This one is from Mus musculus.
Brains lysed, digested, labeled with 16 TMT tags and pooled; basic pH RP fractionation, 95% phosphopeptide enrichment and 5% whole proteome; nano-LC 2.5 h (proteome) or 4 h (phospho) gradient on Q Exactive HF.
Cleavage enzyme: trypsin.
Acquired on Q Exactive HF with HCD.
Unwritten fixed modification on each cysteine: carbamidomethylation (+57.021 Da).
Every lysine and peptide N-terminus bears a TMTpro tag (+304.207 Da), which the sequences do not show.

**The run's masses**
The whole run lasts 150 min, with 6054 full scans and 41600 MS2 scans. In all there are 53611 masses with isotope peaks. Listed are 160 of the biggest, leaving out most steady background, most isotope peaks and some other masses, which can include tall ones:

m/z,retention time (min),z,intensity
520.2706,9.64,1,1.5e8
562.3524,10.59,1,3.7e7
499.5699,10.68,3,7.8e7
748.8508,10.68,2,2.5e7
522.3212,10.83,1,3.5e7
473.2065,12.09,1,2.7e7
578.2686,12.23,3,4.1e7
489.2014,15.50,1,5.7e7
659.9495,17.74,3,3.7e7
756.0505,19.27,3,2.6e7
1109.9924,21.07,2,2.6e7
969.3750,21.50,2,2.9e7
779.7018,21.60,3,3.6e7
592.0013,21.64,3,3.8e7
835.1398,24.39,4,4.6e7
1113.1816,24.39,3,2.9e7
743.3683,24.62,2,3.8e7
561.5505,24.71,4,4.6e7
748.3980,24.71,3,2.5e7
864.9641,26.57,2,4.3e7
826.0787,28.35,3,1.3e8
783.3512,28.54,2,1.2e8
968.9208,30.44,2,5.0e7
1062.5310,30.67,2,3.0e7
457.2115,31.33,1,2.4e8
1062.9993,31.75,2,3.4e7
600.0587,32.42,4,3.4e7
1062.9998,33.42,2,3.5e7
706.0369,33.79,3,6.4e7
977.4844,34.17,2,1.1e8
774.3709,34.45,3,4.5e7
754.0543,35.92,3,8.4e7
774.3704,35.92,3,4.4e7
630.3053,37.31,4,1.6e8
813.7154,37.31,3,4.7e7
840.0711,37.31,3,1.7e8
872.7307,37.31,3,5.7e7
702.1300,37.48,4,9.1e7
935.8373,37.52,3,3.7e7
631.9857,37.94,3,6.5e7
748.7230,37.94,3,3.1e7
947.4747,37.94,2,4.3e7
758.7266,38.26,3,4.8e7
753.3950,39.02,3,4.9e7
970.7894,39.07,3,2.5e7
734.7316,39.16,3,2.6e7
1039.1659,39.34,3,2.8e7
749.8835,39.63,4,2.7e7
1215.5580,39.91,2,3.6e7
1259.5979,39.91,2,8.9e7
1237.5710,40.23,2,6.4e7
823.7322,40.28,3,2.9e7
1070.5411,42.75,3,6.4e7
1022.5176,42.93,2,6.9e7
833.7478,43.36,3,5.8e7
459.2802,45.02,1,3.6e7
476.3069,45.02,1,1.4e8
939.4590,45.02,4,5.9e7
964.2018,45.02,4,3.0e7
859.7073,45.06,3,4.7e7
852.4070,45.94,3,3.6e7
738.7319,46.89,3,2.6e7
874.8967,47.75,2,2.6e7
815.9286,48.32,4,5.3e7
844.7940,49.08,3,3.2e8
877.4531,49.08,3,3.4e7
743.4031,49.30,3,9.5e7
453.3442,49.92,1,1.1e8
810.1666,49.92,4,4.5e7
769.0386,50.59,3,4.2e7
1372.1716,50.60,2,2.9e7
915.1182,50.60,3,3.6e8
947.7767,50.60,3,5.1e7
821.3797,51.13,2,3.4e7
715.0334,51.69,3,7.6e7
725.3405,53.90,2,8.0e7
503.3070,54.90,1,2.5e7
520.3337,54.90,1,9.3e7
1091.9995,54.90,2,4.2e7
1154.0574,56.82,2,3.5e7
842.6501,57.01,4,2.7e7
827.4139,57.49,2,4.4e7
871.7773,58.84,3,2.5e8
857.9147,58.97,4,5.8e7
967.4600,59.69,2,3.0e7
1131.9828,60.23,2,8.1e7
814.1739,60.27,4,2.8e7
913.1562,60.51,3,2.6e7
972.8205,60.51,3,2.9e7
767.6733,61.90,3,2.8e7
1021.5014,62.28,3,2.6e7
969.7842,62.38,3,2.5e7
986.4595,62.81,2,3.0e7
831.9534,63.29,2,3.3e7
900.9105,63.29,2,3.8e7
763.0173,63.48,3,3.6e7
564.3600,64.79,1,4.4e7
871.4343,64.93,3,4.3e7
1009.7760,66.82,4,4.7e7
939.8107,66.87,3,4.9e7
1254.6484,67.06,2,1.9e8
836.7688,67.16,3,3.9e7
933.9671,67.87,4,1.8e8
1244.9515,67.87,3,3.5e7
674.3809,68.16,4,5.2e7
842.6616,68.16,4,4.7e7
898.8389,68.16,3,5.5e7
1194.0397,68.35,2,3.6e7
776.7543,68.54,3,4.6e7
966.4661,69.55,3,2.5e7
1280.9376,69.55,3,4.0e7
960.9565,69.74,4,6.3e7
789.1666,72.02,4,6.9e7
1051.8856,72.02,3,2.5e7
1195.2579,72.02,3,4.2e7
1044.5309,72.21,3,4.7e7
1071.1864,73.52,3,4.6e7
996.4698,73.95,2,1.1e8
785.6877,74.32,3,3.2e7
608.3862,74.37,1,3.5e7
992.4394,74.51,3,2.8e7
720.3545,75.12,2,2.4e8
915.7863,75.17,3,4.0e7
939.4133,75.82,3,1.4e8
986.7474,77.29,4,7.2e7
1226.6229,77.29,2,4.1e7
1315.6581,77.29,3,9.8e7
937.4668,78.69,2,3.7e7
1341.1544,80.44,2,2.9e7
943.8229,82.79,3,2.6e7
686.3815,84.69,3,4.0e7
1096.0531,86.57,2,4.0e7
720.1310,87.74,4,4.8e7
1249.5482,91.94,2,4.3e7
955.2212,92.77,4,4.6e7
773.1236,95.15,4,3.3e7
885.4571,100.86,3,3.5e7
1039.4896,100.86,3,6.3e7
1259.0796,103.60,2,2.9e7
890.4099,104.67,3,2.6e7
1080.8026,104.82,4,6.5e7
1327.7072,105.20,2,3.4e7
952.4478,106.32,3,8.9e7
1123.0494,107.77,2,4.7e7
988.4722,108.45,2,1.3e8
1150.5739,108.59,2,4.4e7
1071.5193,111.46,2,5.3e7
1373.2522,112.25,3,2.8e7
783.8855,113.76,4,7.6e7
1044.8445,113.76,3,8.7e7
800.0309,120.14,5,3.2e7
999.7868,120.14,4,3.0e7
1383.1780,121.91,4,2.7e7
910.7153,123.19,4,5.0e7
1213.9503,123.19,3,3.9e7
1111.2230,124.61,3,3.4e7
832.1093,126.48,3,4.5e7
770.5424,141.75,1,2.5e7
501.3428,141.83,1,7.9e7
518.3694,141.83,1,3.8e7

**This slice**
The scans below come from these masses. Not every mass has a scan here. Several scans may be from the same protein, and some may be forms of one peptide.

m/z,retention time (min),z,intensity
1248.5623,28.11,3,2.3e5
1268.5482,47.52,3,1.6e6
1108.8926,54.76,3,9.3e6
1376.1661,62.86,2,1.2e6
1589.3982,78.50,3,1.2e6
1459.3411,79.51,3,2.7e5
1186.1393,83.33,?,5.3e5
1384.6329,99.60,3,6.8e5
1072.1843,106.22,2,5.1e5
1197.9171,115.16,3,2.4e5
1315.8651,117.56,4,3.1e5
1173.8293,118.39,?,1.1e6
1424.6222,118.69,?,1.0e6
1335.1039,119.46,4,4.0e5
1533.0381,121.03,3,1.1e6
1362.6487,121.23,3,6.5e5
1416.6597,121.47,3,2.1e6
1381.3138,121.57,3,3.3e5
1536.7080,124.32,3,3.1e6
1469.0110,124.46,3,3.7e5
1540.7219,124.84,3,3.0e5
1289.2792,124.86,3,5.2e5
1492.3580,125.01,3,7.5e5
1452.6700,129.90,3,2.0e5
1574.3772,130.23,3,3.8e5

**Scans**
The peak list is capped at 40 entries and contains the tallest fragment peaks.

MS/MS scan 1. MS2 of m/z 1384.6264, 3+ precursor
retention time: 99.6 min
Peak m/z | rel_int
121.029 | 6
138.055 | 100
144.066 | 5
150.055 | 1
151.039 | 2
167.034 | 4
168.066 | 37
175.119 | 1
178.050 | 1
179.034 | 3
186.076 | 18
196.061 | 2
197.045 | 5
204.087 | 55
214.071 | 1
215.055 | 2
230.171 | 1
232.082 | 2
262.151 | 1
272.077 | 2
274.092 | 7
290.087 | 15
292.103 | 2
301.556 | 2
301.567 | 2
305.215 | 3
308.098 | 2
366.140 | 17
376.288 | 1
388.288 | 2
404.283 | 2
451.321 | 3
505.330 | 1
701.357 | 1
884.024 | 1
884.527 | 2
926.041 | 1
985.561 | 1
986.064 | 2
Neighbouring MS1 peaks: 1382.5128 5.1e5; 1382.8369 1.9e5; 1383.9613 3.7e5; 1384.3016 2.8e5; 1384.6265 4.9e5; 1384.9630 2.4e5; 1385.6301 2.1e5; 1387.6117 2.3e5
Shortlist:
#1 VTINNWVAN[Glycan:HexNAc4Hex6NeuAc1NeuGc1]K isolated at M+2 | highly likely
Source protein: Antithrombin-III (Serpinc1, P32261)
What each peak is: {"HexNAc fragment oxonium": 138.055, "HexNAc fragment oxonium": 144.066, "HexNAc-2H2O oxonium": 168.066, "HexNAc-H2O oxonium": 186.076, "HexNAc oxonium": 204.087, "NeuAc-H2O oxonium": 274.092, "NeuGc-H2O oxonium": 290.087, "NeuAc oxonium": 292.103, "cleaved tag": 305.215, "NeuGc oxonium": 308.098, "HexHexNAc oxonium": 366.140, "a1": 376.288, "b1": 404.283, "y1": 451.321, "b2": 505.330, "Y0^2+": 884.024, "Y0^2+ M+1": 884.527, "Y1^2+": 985.561, "Y1^2+ M+1": 986.064}

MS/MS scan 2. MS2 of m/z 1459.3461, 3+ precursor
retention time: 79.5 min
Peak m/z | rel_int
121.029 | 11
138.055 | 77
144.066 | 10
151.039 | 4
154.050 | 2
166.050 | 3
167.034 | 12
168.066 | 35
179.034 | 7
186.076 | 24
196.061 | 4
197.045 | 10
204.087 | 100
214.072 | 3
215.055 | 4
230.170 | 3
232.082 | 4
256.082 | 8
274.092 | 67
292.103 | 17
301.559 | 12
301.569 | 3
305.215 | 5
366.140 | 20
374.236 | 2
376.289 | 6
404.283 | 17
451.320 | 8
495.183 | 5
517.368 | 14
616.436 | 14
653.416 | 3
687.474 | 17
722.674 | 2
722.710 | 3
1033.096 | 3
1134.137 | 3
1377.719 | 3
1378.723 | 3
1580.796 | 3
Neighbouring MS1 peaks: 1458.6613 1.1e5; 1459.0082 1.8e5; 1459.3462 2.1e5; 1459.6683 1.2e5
Shortlist: unassigned

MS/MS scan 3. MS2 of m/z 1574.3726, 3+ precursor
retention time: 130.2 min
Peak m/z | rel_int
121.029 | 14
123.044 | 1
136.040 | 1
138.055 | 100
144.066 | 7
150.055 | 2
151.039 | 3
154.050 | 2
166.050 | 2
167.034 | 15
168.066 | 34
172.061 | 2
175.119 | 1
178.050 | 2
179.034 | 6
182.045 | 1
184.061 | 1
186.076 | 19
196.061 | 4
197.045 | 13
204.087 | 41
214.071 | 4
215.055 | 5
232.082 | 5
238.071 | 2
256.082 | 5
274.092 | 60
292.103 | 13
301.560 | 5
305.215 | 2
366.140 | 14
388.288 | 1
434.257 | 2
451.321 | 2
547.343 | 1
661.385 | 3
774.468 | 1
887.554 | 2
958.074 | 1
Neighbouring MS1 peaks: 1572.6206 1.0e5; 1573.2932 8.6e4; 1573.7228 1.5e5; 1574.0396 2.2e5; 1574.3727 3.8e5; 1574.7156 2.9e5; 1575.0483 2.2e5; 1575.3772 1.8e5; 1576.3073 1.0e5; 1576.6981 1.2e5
Shortlist: not identified

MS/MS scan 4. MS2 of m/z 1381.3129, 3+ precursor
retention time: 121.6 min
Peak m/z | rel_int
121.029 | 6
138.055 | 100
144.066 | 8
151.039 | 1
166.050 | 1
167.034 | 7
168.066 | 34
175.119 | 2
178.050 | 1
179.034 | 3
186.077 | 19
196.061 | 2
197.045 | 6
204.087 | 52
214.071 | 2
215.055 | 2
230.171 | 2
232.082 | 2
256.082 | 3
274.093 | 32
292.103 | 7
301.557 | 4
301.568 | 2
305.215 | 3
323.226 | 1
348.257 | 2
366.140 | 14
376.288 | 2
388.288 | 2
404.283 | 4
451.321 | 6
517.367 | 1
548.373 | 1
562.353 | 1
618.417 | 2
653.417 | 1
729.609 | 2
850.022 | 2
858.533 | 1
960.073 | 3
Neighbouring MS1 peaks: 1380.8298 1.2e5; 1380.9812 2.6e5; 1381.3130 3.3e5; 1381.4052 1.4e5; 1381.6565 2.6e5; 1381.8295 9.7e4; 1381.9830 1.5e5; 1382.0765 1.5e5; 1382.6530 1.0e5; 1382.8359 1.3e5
Shortlist:
#1 VLTLANFTTK with an N-glycan of about 2426 Da, composition not settled | highly likely
Source protein: Thy-1 membrane glycoprotein (Thy1, P01831)
What each peak is: {"HexNAc fragment oxonium": 138.055, "HexNAc fragment oxonium": 144.066, "HexNAc-2H2O oxonium": 168.066, "HexNAc-H2O oxonium": 186.077, "HexNAc oxonium": 204.087, "cleaved tag": 305.215, "HexHexNAc oxonium": 366.140, "a1": 376.288, "b1": 404.283, "y1": 451.321, "b2": 517.367, "b3": 618.417, "y3": 653.417, "Y0^2+": 858.533, "Y1^2+": 960.073}

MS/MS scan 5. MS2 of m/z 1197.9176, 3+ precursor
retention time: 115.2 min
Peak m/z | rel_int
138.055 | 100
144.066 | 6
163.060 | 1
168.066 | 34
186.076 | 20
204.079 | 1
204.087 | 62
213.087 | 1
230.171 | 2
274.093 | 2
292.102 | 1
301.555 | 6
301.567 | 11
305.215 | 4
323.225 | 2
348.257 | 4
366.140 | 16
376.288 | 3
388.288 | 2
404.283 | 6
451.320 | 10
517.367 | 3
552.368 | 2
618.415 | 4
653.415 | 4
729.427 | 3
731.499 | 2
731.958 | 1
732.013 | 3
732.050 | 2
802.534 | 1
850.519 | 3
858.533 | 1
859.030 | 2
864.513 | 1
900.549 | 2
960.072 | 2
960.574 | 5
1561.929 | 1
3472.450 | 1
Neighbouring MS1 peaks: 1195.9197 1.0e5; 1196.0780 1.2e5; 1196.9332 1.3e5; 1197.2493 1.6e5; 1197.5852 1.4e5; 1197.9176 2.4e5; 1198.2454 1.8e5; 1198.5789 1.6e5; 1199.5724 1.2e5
Shortlist:
#1 VLTLANFTTK, glycosylated (about 1874 Da of glycan, composition uncertain), taking the precursor as the M+2 isotope peak | highly likely
Source protein: Thy-1 membrane glycoprotein (Thy1, P01831)
What each peak is: {"HexNAc fragment oxonium": 138.055, "HexNAc fragment oxonium": 144.066, "HexNAc-2H2O oxonium": 168.066, "HexNAc-H2O oxonium": 186.076, "HexNAc oxonium": 204.087, "cleaved tag": 305.215, "HexHexNAc oxonium": 366.140, "a1": 376.288, "b1": 404.283, "y1": 451.320, "b2": 517.367, "y2": 552.368, "b3": 618.415, "y3": 653.415, "b4": 731.499, "b5": 802.534, "Y0^2+": 858.533, "Y0^2+ M+1": 859.030, "Y1^2+": 960.072}

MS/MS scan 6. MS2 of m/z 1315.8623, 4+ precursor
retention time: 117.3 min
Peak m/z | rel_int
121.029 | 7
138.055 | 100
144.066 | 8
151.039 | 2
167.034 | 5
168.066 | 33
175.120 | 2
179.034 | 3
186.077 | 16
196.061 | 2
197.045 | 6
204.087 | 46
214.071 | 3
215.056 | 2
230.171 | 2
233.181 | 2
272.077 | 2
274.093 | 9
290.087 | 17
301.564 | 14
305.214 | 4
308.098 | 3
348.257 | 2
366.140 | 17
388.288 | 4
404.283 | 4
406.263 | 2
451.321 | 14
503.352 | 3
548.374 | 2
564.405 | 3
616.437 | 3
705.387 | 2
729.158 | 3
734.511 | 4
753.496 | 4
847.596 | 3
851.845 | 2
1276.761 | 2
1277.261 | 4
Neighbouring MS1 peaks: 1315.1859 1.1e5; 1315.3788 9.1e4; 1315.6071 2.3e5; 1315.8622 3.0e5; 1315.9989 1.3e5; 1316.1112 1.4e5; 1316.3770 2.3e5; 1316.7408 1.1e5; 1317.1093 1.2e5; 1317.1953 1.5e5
Shortlist: no confident match

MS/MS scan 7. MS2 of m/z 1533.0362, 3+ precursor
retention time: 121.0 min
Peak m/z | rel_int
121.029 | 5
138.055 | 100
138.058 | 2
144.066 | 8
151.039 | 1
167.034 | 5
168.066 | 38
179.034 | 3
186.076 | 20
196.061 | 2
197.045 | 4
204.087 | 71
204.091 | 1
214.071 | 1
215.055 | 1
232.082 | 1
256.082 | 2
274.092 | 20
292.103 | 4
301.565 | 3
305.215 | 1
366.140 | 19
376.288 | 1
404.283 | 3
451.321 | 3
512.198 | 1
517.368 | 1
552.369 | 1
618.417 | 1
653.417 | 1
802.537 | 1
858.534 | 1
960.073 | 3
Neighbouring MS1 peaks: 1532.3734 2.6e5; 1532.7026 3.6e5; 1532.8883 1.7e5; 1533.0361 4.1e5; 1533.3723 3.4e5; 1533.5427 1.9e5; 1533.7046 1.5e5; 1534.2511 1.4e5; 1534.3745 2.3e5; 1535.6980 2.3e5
Shortlist:
#1 VLTLANFTTK, glycosylated (about 2880 Da of glycan, composition uncertain), taking the precursor as the M+1 isotope peak | highly likely
Source protein: Thy-1 membrane glycoprotein (Thy1, P01831)
What each peak is: {"HexNAc fragment oxonium": 138.055, "HexNAc fragment oxonium": 144.066, "HexNAc-2H2O oxonium": 168.066, "HexNAc-H2O oxonium": 186.076, "HexNAc oxonium": 204.087, "cleaved tag": 305.215, "HexHexNAc oxonium": 366.140, "a1": 376.288, "b1": 404.283, "y1": 451.321, "b2": 517.368, "y2": 552.369, "b3": 618.417, "y3": 653.417, "b5": 802.537, "Y0^2+": 858.534, "Y1^2+": 960.073}

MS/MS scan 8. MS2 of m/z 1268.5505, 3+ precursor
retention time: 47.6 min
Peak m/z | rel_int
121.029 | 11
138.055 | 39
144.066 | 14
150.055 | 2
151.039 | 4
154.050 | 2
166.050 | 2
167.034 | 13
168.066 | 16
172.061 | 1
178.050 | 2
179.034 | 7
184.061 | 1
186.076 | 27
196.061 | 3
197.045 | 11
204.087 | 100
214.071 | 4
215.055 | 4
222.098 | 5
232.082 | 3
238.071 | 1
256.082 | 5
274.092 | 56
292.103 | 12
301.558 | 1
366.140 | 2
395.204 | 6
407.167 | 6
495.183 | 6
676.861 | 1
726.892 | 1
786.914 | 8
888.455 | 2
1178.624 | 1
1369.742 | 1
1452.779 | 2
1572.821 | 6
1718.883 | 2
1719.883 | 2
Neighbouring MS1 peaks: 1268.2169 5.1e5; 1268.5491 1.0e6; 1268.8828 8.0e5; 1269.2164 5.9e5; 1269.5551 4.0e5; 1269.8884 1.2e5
Shortlist: no reliable match

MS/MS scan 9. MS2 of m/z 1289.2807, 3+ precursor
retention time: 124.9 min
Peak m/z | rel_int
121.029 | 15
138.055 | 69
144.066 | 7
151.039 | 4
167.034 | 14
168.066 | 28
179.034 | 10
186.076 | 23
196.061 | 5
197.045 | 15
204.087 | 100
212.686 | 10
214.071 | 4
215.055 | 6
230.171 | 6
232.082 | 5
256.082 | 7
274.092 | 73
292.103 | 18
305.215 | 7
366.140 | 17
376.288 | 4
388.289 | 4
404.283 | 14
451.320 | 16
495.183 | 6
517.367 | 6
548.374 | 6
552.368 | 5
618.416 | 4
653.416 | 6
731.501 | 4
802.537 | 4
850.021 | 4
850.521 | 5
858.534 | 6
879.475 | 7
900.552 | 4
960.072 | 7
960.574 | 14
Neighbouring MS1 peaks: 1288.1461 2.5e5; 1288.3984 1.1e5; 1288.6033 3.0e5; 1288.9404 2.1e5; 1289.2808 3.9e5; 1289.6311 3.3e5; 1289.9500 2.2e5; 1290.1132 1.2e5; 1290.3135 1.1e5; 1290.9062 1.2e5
Shortlist:
#1 VLTLANFTTK with an N-glycan of about 2150 Da, composition not settled | highly likely
Source protein: Thy-1 membrane glycoprotein (Thy1, P01831)
What each peak is: {"HexNAc fragment oxonium": 138.055, "HexNAc fragment oxonium": 144.066, "HexNAc-2H2O oxonium": 168.066, "HexNAc-H2O oxonium": 186.076, "HexNAc oxonium": 204.087, "cleaved tag": 305.215, "HexHexNAc oxonium": 366.140, "a1": 376.288, "b1": 404.283, "y1": 451.320, "b2": 517.367, "y2": 552.368, "b3": 618.416, "y3": 653.416, "b4": 731.501, "b5": 802.537, "Y0^2+": 858.534, "Y1^2+": 960.072, "Y1^2+ M+1": 960.574}

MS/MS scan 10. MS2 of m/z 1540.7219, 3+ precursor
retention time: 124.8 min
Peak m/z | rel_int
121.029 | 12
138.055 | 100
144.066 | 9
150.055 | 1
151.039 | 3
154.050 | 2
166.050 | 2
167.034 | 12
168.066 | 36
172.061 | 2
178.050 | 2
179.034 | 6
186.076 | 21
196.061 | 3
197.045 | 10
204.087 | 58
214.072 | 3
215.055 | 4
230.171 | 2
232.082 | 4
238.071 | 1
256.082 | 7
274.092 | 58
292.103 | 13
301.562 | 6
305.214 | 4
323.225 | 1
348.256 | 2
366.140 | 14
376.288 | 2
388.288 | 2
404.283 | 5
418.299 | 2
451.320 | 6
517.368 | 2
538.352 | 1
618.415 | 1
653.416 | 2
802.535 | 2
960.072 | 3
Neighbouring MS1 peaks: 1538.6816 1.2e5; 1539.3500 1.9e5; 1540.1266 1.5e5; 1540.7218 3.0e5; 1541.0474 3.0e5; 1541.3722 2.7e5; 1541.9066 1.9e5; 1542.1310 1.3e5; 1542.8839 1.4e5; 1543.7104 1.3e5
Shortlist: not identified

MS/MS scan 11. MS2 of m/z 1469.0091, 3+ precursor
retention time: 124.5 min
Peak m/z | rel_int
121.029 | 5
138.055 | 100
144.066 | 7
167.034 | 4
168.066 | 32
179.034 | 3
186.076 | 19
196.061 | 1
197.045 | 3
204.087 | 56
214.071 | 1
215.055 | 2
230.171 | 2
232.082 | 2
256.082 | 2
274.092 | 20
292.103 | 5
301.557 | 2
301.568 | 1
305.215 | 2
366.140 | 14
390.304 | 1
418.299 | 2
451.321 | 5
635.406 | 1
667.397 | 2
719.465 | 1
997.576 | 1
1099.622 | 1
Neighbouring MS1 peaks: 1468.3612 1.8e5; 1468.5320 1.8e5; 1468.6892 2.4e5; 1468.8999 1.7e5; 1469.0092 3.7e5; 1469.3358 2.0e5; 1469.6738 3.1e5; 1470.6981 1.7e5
Shortlist: no reliable match

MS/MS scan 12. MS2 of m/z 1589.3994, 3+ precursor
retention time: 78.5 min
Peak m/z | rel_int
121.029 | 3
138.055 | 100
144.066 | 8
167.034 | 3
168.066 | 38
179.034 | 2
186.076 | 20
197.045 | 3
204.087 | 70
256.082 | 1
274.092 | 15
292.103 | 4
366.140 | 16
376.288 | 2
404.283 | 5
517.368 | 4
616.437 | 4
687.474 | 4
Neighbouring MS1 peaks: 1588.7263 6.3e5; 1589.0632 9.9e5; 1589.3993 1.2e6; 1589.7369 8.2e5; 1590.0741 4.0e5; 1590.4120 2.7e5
Shortlist: no peptide assigned

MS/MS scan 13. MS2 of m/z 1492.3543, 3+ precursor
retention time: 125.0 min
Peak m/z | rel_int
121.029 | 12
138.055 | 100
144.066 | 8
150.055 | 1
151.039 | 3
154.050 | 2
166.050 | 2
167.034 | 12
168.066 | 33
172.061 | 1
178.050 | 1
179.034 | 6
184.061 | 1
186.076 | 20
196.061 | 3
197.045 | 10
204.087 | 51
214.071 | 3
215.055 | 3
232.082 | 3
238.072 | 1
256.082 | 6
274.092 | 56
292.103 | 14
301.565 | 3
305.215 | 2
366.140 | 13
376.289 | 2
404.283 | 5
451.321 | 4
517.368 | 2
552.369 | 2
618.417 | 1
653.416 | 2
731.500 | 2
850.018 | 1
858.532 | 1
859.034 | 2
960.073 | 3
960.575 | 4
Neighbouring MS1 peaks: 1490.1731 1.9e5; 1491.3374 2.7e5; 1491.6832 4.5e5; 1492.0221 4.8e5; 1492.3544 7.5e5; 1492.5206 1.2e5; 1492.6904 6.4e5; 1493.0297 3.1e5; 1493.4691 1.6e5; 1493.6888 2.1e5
Shortlist:
#1 VLTLANFTTK carrying about 2758 Da of N-glycan of unsettled composition, taking the precursor as the M+1 isotope peak | highly likely
Source protein: Thy-1 membrane glycoprotein (Thy1, P01831)
What each peak is: {"HexNAc fragment oxonium": 138.055, "HexNAc fragment oxonium": 144.066, "HexNAc-2H2O oxonium": 168.066, "HexNAc-H2O oxonium": 186.076, "HexNAc oxonium": 204.087, "NeuAc-H2O oxonium": 274.092, "NeuAc oxonium": 292.103, "cleaved tag": 305.215, "HexHexNAc oxonium": 366.140, "a1": 376.289, "b1": 404.283, "y1": 451.321, "b2": 517.368, "y2": 552.369, "b3": 618.417, "y3": 653.416, "b4": 731.500, "Y0^2+": 858.532, "Y0^2+ M+1": 859.034, "Y1^2+": 960.073, "Y1^2+ M+1": 960.575}

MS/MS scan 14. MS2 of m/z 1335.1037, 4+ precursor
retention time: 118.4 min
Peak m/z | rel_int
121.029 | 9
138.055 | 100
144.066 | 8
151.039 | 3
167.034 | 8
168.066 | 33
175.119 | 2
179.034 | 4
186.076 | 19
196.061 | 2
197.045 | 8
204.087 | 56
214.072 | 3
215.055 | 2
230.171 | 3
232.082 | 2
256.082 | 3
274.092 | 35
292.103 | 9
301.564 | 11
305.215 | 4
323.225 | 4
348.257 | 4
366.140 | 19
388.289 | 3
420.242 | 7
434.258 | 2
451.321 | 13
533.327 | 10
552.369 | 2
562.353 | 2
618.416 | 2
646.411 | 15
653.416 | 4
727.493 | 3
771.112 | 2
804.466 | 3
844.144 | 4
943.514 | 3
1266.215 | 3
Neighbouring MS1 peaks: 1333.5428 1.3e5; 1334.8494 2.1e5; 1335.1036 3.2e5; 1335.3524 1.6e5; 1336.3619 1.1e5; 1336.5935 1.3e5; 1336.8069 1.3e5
Shortlist: no confident match

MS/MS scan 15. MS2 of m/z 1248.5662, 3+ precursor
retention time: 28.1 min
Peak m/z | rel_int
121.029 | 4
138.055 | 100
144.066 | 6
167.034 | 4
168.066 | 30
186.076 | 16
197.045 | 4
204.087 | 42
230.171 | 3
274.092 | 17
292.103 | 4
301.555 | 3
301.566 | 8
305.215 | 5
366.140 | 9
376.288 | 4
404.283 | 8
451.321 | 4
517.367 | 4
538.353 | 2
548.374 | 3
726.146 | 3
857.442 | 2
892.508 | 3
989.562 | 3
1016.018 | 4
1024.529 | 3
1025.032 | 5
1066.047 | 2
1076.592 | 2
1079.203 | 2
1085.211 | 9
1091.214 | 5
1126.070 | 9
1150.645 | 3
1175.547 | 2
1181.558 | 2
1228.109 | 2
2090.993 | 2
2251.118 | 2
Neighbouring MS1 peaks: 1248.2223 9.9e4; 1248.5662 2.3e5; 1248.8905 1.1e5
Shortlist:
#1 VLTNQESPYQNHTGR with an N-glycan of about 1696 Da, composition not settled | highly likely
Source protein: Complement C1q subcomponent subunit A (C1qa, P98086)
What each peak is: {"HexNAc fragment oxonium": 138.055, "HexNAc fragment oxonium": 144.066, "HexNAc-2H2O oxonium": 168.066, "HexNAc-H2O oxonium": 186.076, "HexNAc oxonium": 204.087, "cleaved tag": 305.215, "HexHexNAc oxonium": 366.140, "a1": 376.288, "b1": 404.283, "b2": 517.367, "b6": 989.562, "Y0^2+": 1024.529, "Y0^2+ M+1": 1025.032, "b7": 1076.592, "Y1^2+": 1126.070, "Y1": 2251.118}

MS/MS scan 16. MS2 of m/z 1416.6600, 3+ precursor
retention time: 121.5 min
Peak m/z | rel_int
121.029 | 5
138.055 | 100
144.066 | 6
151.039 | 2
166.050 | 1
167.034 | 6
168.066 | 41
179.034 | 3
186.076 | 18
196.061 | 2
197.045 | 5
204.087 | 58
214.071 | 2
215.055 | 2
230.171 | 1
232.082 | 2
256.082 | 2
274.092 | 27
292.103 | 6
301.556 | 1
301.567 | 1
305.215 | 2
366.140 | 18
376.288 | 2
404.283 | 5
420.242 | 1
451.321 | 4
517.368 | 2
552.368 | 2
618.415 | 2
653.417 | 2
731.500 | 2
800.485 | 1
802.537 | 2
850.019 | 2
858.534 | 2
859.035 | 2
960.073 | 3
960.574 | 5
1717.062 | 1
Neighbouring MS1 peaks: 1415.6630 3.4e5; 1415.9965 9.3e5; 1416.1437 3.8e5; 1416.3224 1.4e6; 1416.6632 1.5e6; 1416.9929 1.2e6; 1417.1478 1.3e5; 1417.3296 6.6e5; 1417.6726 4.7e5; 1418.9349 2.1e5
Shortlist:
#1 VLTLANFTTK plus an N-glycan near 2530 Da; its composition is open, taking the precursor as the M+2 isotope peak | highly likely
Source protein: Thy-1 membrane glycoprotein (Thy1, P01831)
What each peak is: {"HexNAc fragment oxonium": 138.055, "HexNAc fragment oxonium": 144.066, "HexNAc-2H2O oxonium": 168.066, "HexNAc-H2O oxonium": 186.076, "HexNAc oxonium": 204.087, "NeuAc-H2O oxonium": 274.092, "NeuAc oxonium": 292.103, "cleaved tag": 305.215, "HexHexNAc oxonium": 366.140, "a1": 376.288, "b1": 404.283, "y1": 451.321, "b2": 517.368, "y2": 552.368, "b3": 618.415, "y3": 653.417, "b4": 731.500, "y4": 800.485, "b5": 802.537, "Y0^2+": 858.534, "Y0^2+ M+1": 859.035, "Y1^2+": 960.073, "Y1^2+ M+1": 960.574}

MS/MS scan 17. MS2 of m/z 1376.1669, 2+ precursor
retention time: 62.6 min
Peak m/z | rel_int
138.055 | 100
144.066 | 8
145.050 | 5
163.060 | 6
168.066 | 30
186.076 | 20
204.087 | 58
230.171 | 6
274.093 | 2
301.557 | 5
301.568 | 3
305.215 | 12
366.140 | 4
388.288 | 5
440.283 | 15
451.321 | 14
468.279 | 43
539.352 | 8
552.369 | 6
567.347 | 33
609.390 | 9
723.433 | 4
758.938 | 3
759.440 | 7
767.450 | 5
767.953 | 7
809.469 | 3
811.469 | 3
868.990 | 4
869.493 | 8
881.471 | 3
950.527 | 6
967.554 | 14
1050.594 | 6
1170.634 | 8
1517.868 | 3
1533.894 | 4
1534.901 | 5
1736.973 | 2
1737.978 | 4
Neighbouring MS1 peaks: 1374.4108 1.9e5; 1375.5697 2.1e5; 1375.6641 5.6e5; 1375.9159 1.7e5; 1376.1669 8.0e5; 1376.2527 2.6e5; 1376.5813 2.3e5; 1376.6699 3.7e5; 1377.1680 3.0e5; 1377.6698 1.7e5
Shortlist:
#1 YVPFNGTK with an N-glycan of about 1216 Da, composition not settled, taking the precursor as the M+1 isotope peak | highly likely
Source protein: Neurofascin (Nfasc, Q810U3)
What each peak is: {"HexNAc fragment oxonium": 138.055, "HexNAc fragment oxonium": 144.066, "HexNAc-2H2O oxonium": 168.066, "HexNAc-H2O oxonium": 186.076, "HexNAc oxonium": 204.087, "cleaved tag": 305.215, "HexHexNAc oxonium": 366.140, "a1": 440.283, "y1": 451.321, "b1": 468.279, "a2": 539.352, "y2": 552.369, "b2": 567.347, "y3": 609.390, "y4": 723.433, "Y0^2+": 767.450, "Y0^2+ M+1": 767.953, "b4": 811.469, "Y1^2+": 868.990, "Y1^2+ M+1": 869.493, "y6-NH3": 950.527, "y6": 967.554, "Y0": 1533.894, "Y0 M+1": 1534.901, "Y1": 1736.973, "Y1 M+1": 1737.978}

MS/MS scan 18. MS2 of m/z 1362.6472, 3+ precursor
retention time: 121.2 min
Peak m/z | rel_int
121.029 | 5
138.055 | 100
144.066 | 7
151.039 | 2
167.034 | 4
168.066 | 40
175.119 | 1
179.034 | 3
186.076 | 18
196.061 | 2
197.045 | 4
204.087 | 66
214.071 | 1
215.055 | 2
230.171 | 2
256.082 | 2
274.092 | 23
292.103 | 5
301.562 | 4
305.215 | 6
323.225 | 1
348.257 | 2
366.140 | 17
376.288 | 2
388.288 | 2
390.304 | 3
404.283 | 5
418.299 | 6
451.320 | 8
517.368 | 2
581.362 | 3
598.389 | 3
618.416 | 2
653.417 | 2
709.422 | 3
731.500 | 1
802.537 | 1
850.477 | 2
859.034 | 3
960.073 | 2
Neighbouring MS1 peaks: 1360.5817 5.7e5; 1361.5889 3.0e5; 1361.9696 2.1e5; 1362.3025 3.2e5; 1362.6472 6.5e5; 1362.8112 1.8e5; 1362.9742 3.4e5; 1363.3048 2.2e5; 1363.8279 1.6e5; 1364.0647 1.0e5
Shortlist: not identified

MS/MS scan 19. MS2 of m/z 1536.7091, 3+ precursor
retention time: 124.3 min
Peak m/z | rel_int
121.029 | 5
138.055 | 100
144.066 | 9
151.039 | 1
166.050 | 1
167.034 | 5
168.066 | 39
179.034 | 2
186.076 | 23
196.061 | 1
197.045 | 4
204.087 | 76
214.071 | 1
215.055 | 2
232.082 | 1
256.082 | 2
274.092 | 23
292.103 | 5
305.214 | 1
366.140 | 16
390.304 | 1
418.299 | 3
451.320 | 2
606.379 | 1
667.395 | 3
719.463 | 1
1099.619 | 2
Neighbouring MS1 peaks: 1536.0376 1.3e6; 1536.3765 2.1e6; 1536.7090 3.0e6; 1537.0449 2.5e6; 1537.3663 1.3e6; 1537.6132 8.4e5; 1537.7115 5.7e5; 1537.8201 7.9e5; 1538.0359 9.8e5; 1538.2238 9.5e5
Shortlist: unknown

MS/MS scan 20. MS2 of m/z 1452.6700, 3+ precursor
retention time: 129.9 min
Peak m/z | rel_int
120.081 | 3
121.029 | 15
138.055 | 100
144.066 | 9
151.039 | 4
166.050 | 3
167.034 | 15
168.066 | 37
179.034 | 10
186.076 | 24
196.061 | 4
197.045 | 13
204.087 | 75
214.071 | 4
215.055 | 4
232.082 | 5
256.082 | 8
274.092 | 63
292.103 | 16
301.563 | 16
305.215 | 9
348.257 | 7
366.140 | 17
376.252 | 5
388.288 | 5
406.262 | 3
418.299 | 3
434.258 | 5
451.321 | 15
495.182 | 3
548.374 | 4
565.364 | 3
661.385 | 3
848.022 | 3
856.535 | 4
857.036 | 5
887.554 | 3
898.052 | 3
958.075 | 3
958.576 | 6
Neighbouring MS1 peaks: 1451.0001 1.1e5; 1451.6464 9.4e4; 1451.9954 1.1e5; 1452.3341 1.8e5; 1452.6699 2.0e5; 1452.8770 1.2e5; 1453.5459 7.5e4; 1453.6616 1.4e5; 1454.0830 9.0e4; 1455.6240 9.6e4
Shortlist:
#1 ELNILFLN[Glycan:HexNAc6Hex7NeuAc1]K | highly likely
Source protein: Cell adhesion molecule 2 (Cadm2, Q8BLQ9)
What each peak is: {"imm(F)": 120.081, "HexNAc fragment oxonium": 138.055, "HexNAc fragment oxonium": 144.066, "HexNAc-2H2O oxonium": 168.066, "HexNAc-H2O oxonium": 186.076, "HexNAc oxonium": 204.087, "NeuAc-H2O oxonium": 274.092, "NeuAc oxonium": 292.103, "cleaved tag": 305.215, "HexHexNAc oxonium": 366.140, "a1": 406.262, "b1": 434.258, "y1": 451.321, "y2": 565.364, "b3": 661.385, "Y0^2+": 856.535, "Y0^2+ M+1": 857.036, "b5": 887.554, "Y1^2+": 958.075, "Y1^2+ M+1": 958.576}

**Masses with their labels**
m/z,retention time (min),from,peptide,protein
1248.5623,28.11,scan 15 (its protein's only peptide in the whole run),VLTNQESPYQNHTGR carrying about 1696 Da of N-glycan of unsettled composition,C1qa (rests on one peptide)
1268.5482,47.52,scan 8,unknown,-
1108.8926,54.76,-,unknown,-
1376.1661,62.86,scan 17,"YVPFNGTK, glycosylated (about 1216 Da of glycan, composition uncertain), taking the precursor as the M+1 isotope peak",Nfasc
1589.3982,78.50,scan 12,unknown,-
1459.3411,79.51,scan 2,unknown,-
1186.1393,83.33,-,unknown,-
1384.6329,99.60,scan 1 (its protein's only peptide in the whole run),VTINNWVAN[Glycan:HexNAc4Hex6NeuAc1NeuGc1]K isolated at M+2,Serpinc1 (rests on one peptide)
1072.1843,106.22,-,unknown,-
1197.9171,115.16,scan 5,"VLTLANFTTK plus an N-glycan near 1874 Da; its composition is open, taking the precursor as the M+2 isotope peak",Thy1
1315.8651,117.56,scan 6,unknown,-
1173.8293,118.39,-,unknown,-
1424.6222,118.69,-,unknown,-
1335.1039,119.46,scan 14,unknown,-
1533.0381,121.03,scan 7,"VLTLANFTTK with an N-glycan of about 2880 Da, composition not settled, taking the precursor as the M+1 isotope peak",Thy1
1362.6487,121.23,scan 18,unknown,-
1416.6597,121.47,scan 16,"VLTLANFTTK carrying about 2530 Da of N-glycan of unsettled composition, taking the precursor as the M+2 isotope peak",Thy1
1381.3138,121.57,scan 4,VLTLANFTTK carrying about 2426 Da of N-glycan of unsettled composition,Thy1
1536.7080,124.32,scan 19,unknown,-
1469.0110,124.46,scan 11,unknown,-
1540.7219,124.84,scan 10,unknown,-
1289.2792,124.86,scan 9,"VLTLANFTTK with an N-glycan of about 2150 Da, composition not settled",Thy1
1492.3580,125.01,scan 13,"VLTLANFTTK with an N-glycan of about 2758 Da, composition not settled, taking the precursor as the M+1 isotope peak",Thy1
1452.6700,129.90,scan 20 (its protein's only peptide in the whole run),ELNILFLN[Glycan:HexNAc6Hex7NeuAc1]K,Cadm2 (rests on one peptide)
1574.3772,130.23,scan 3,unknown,-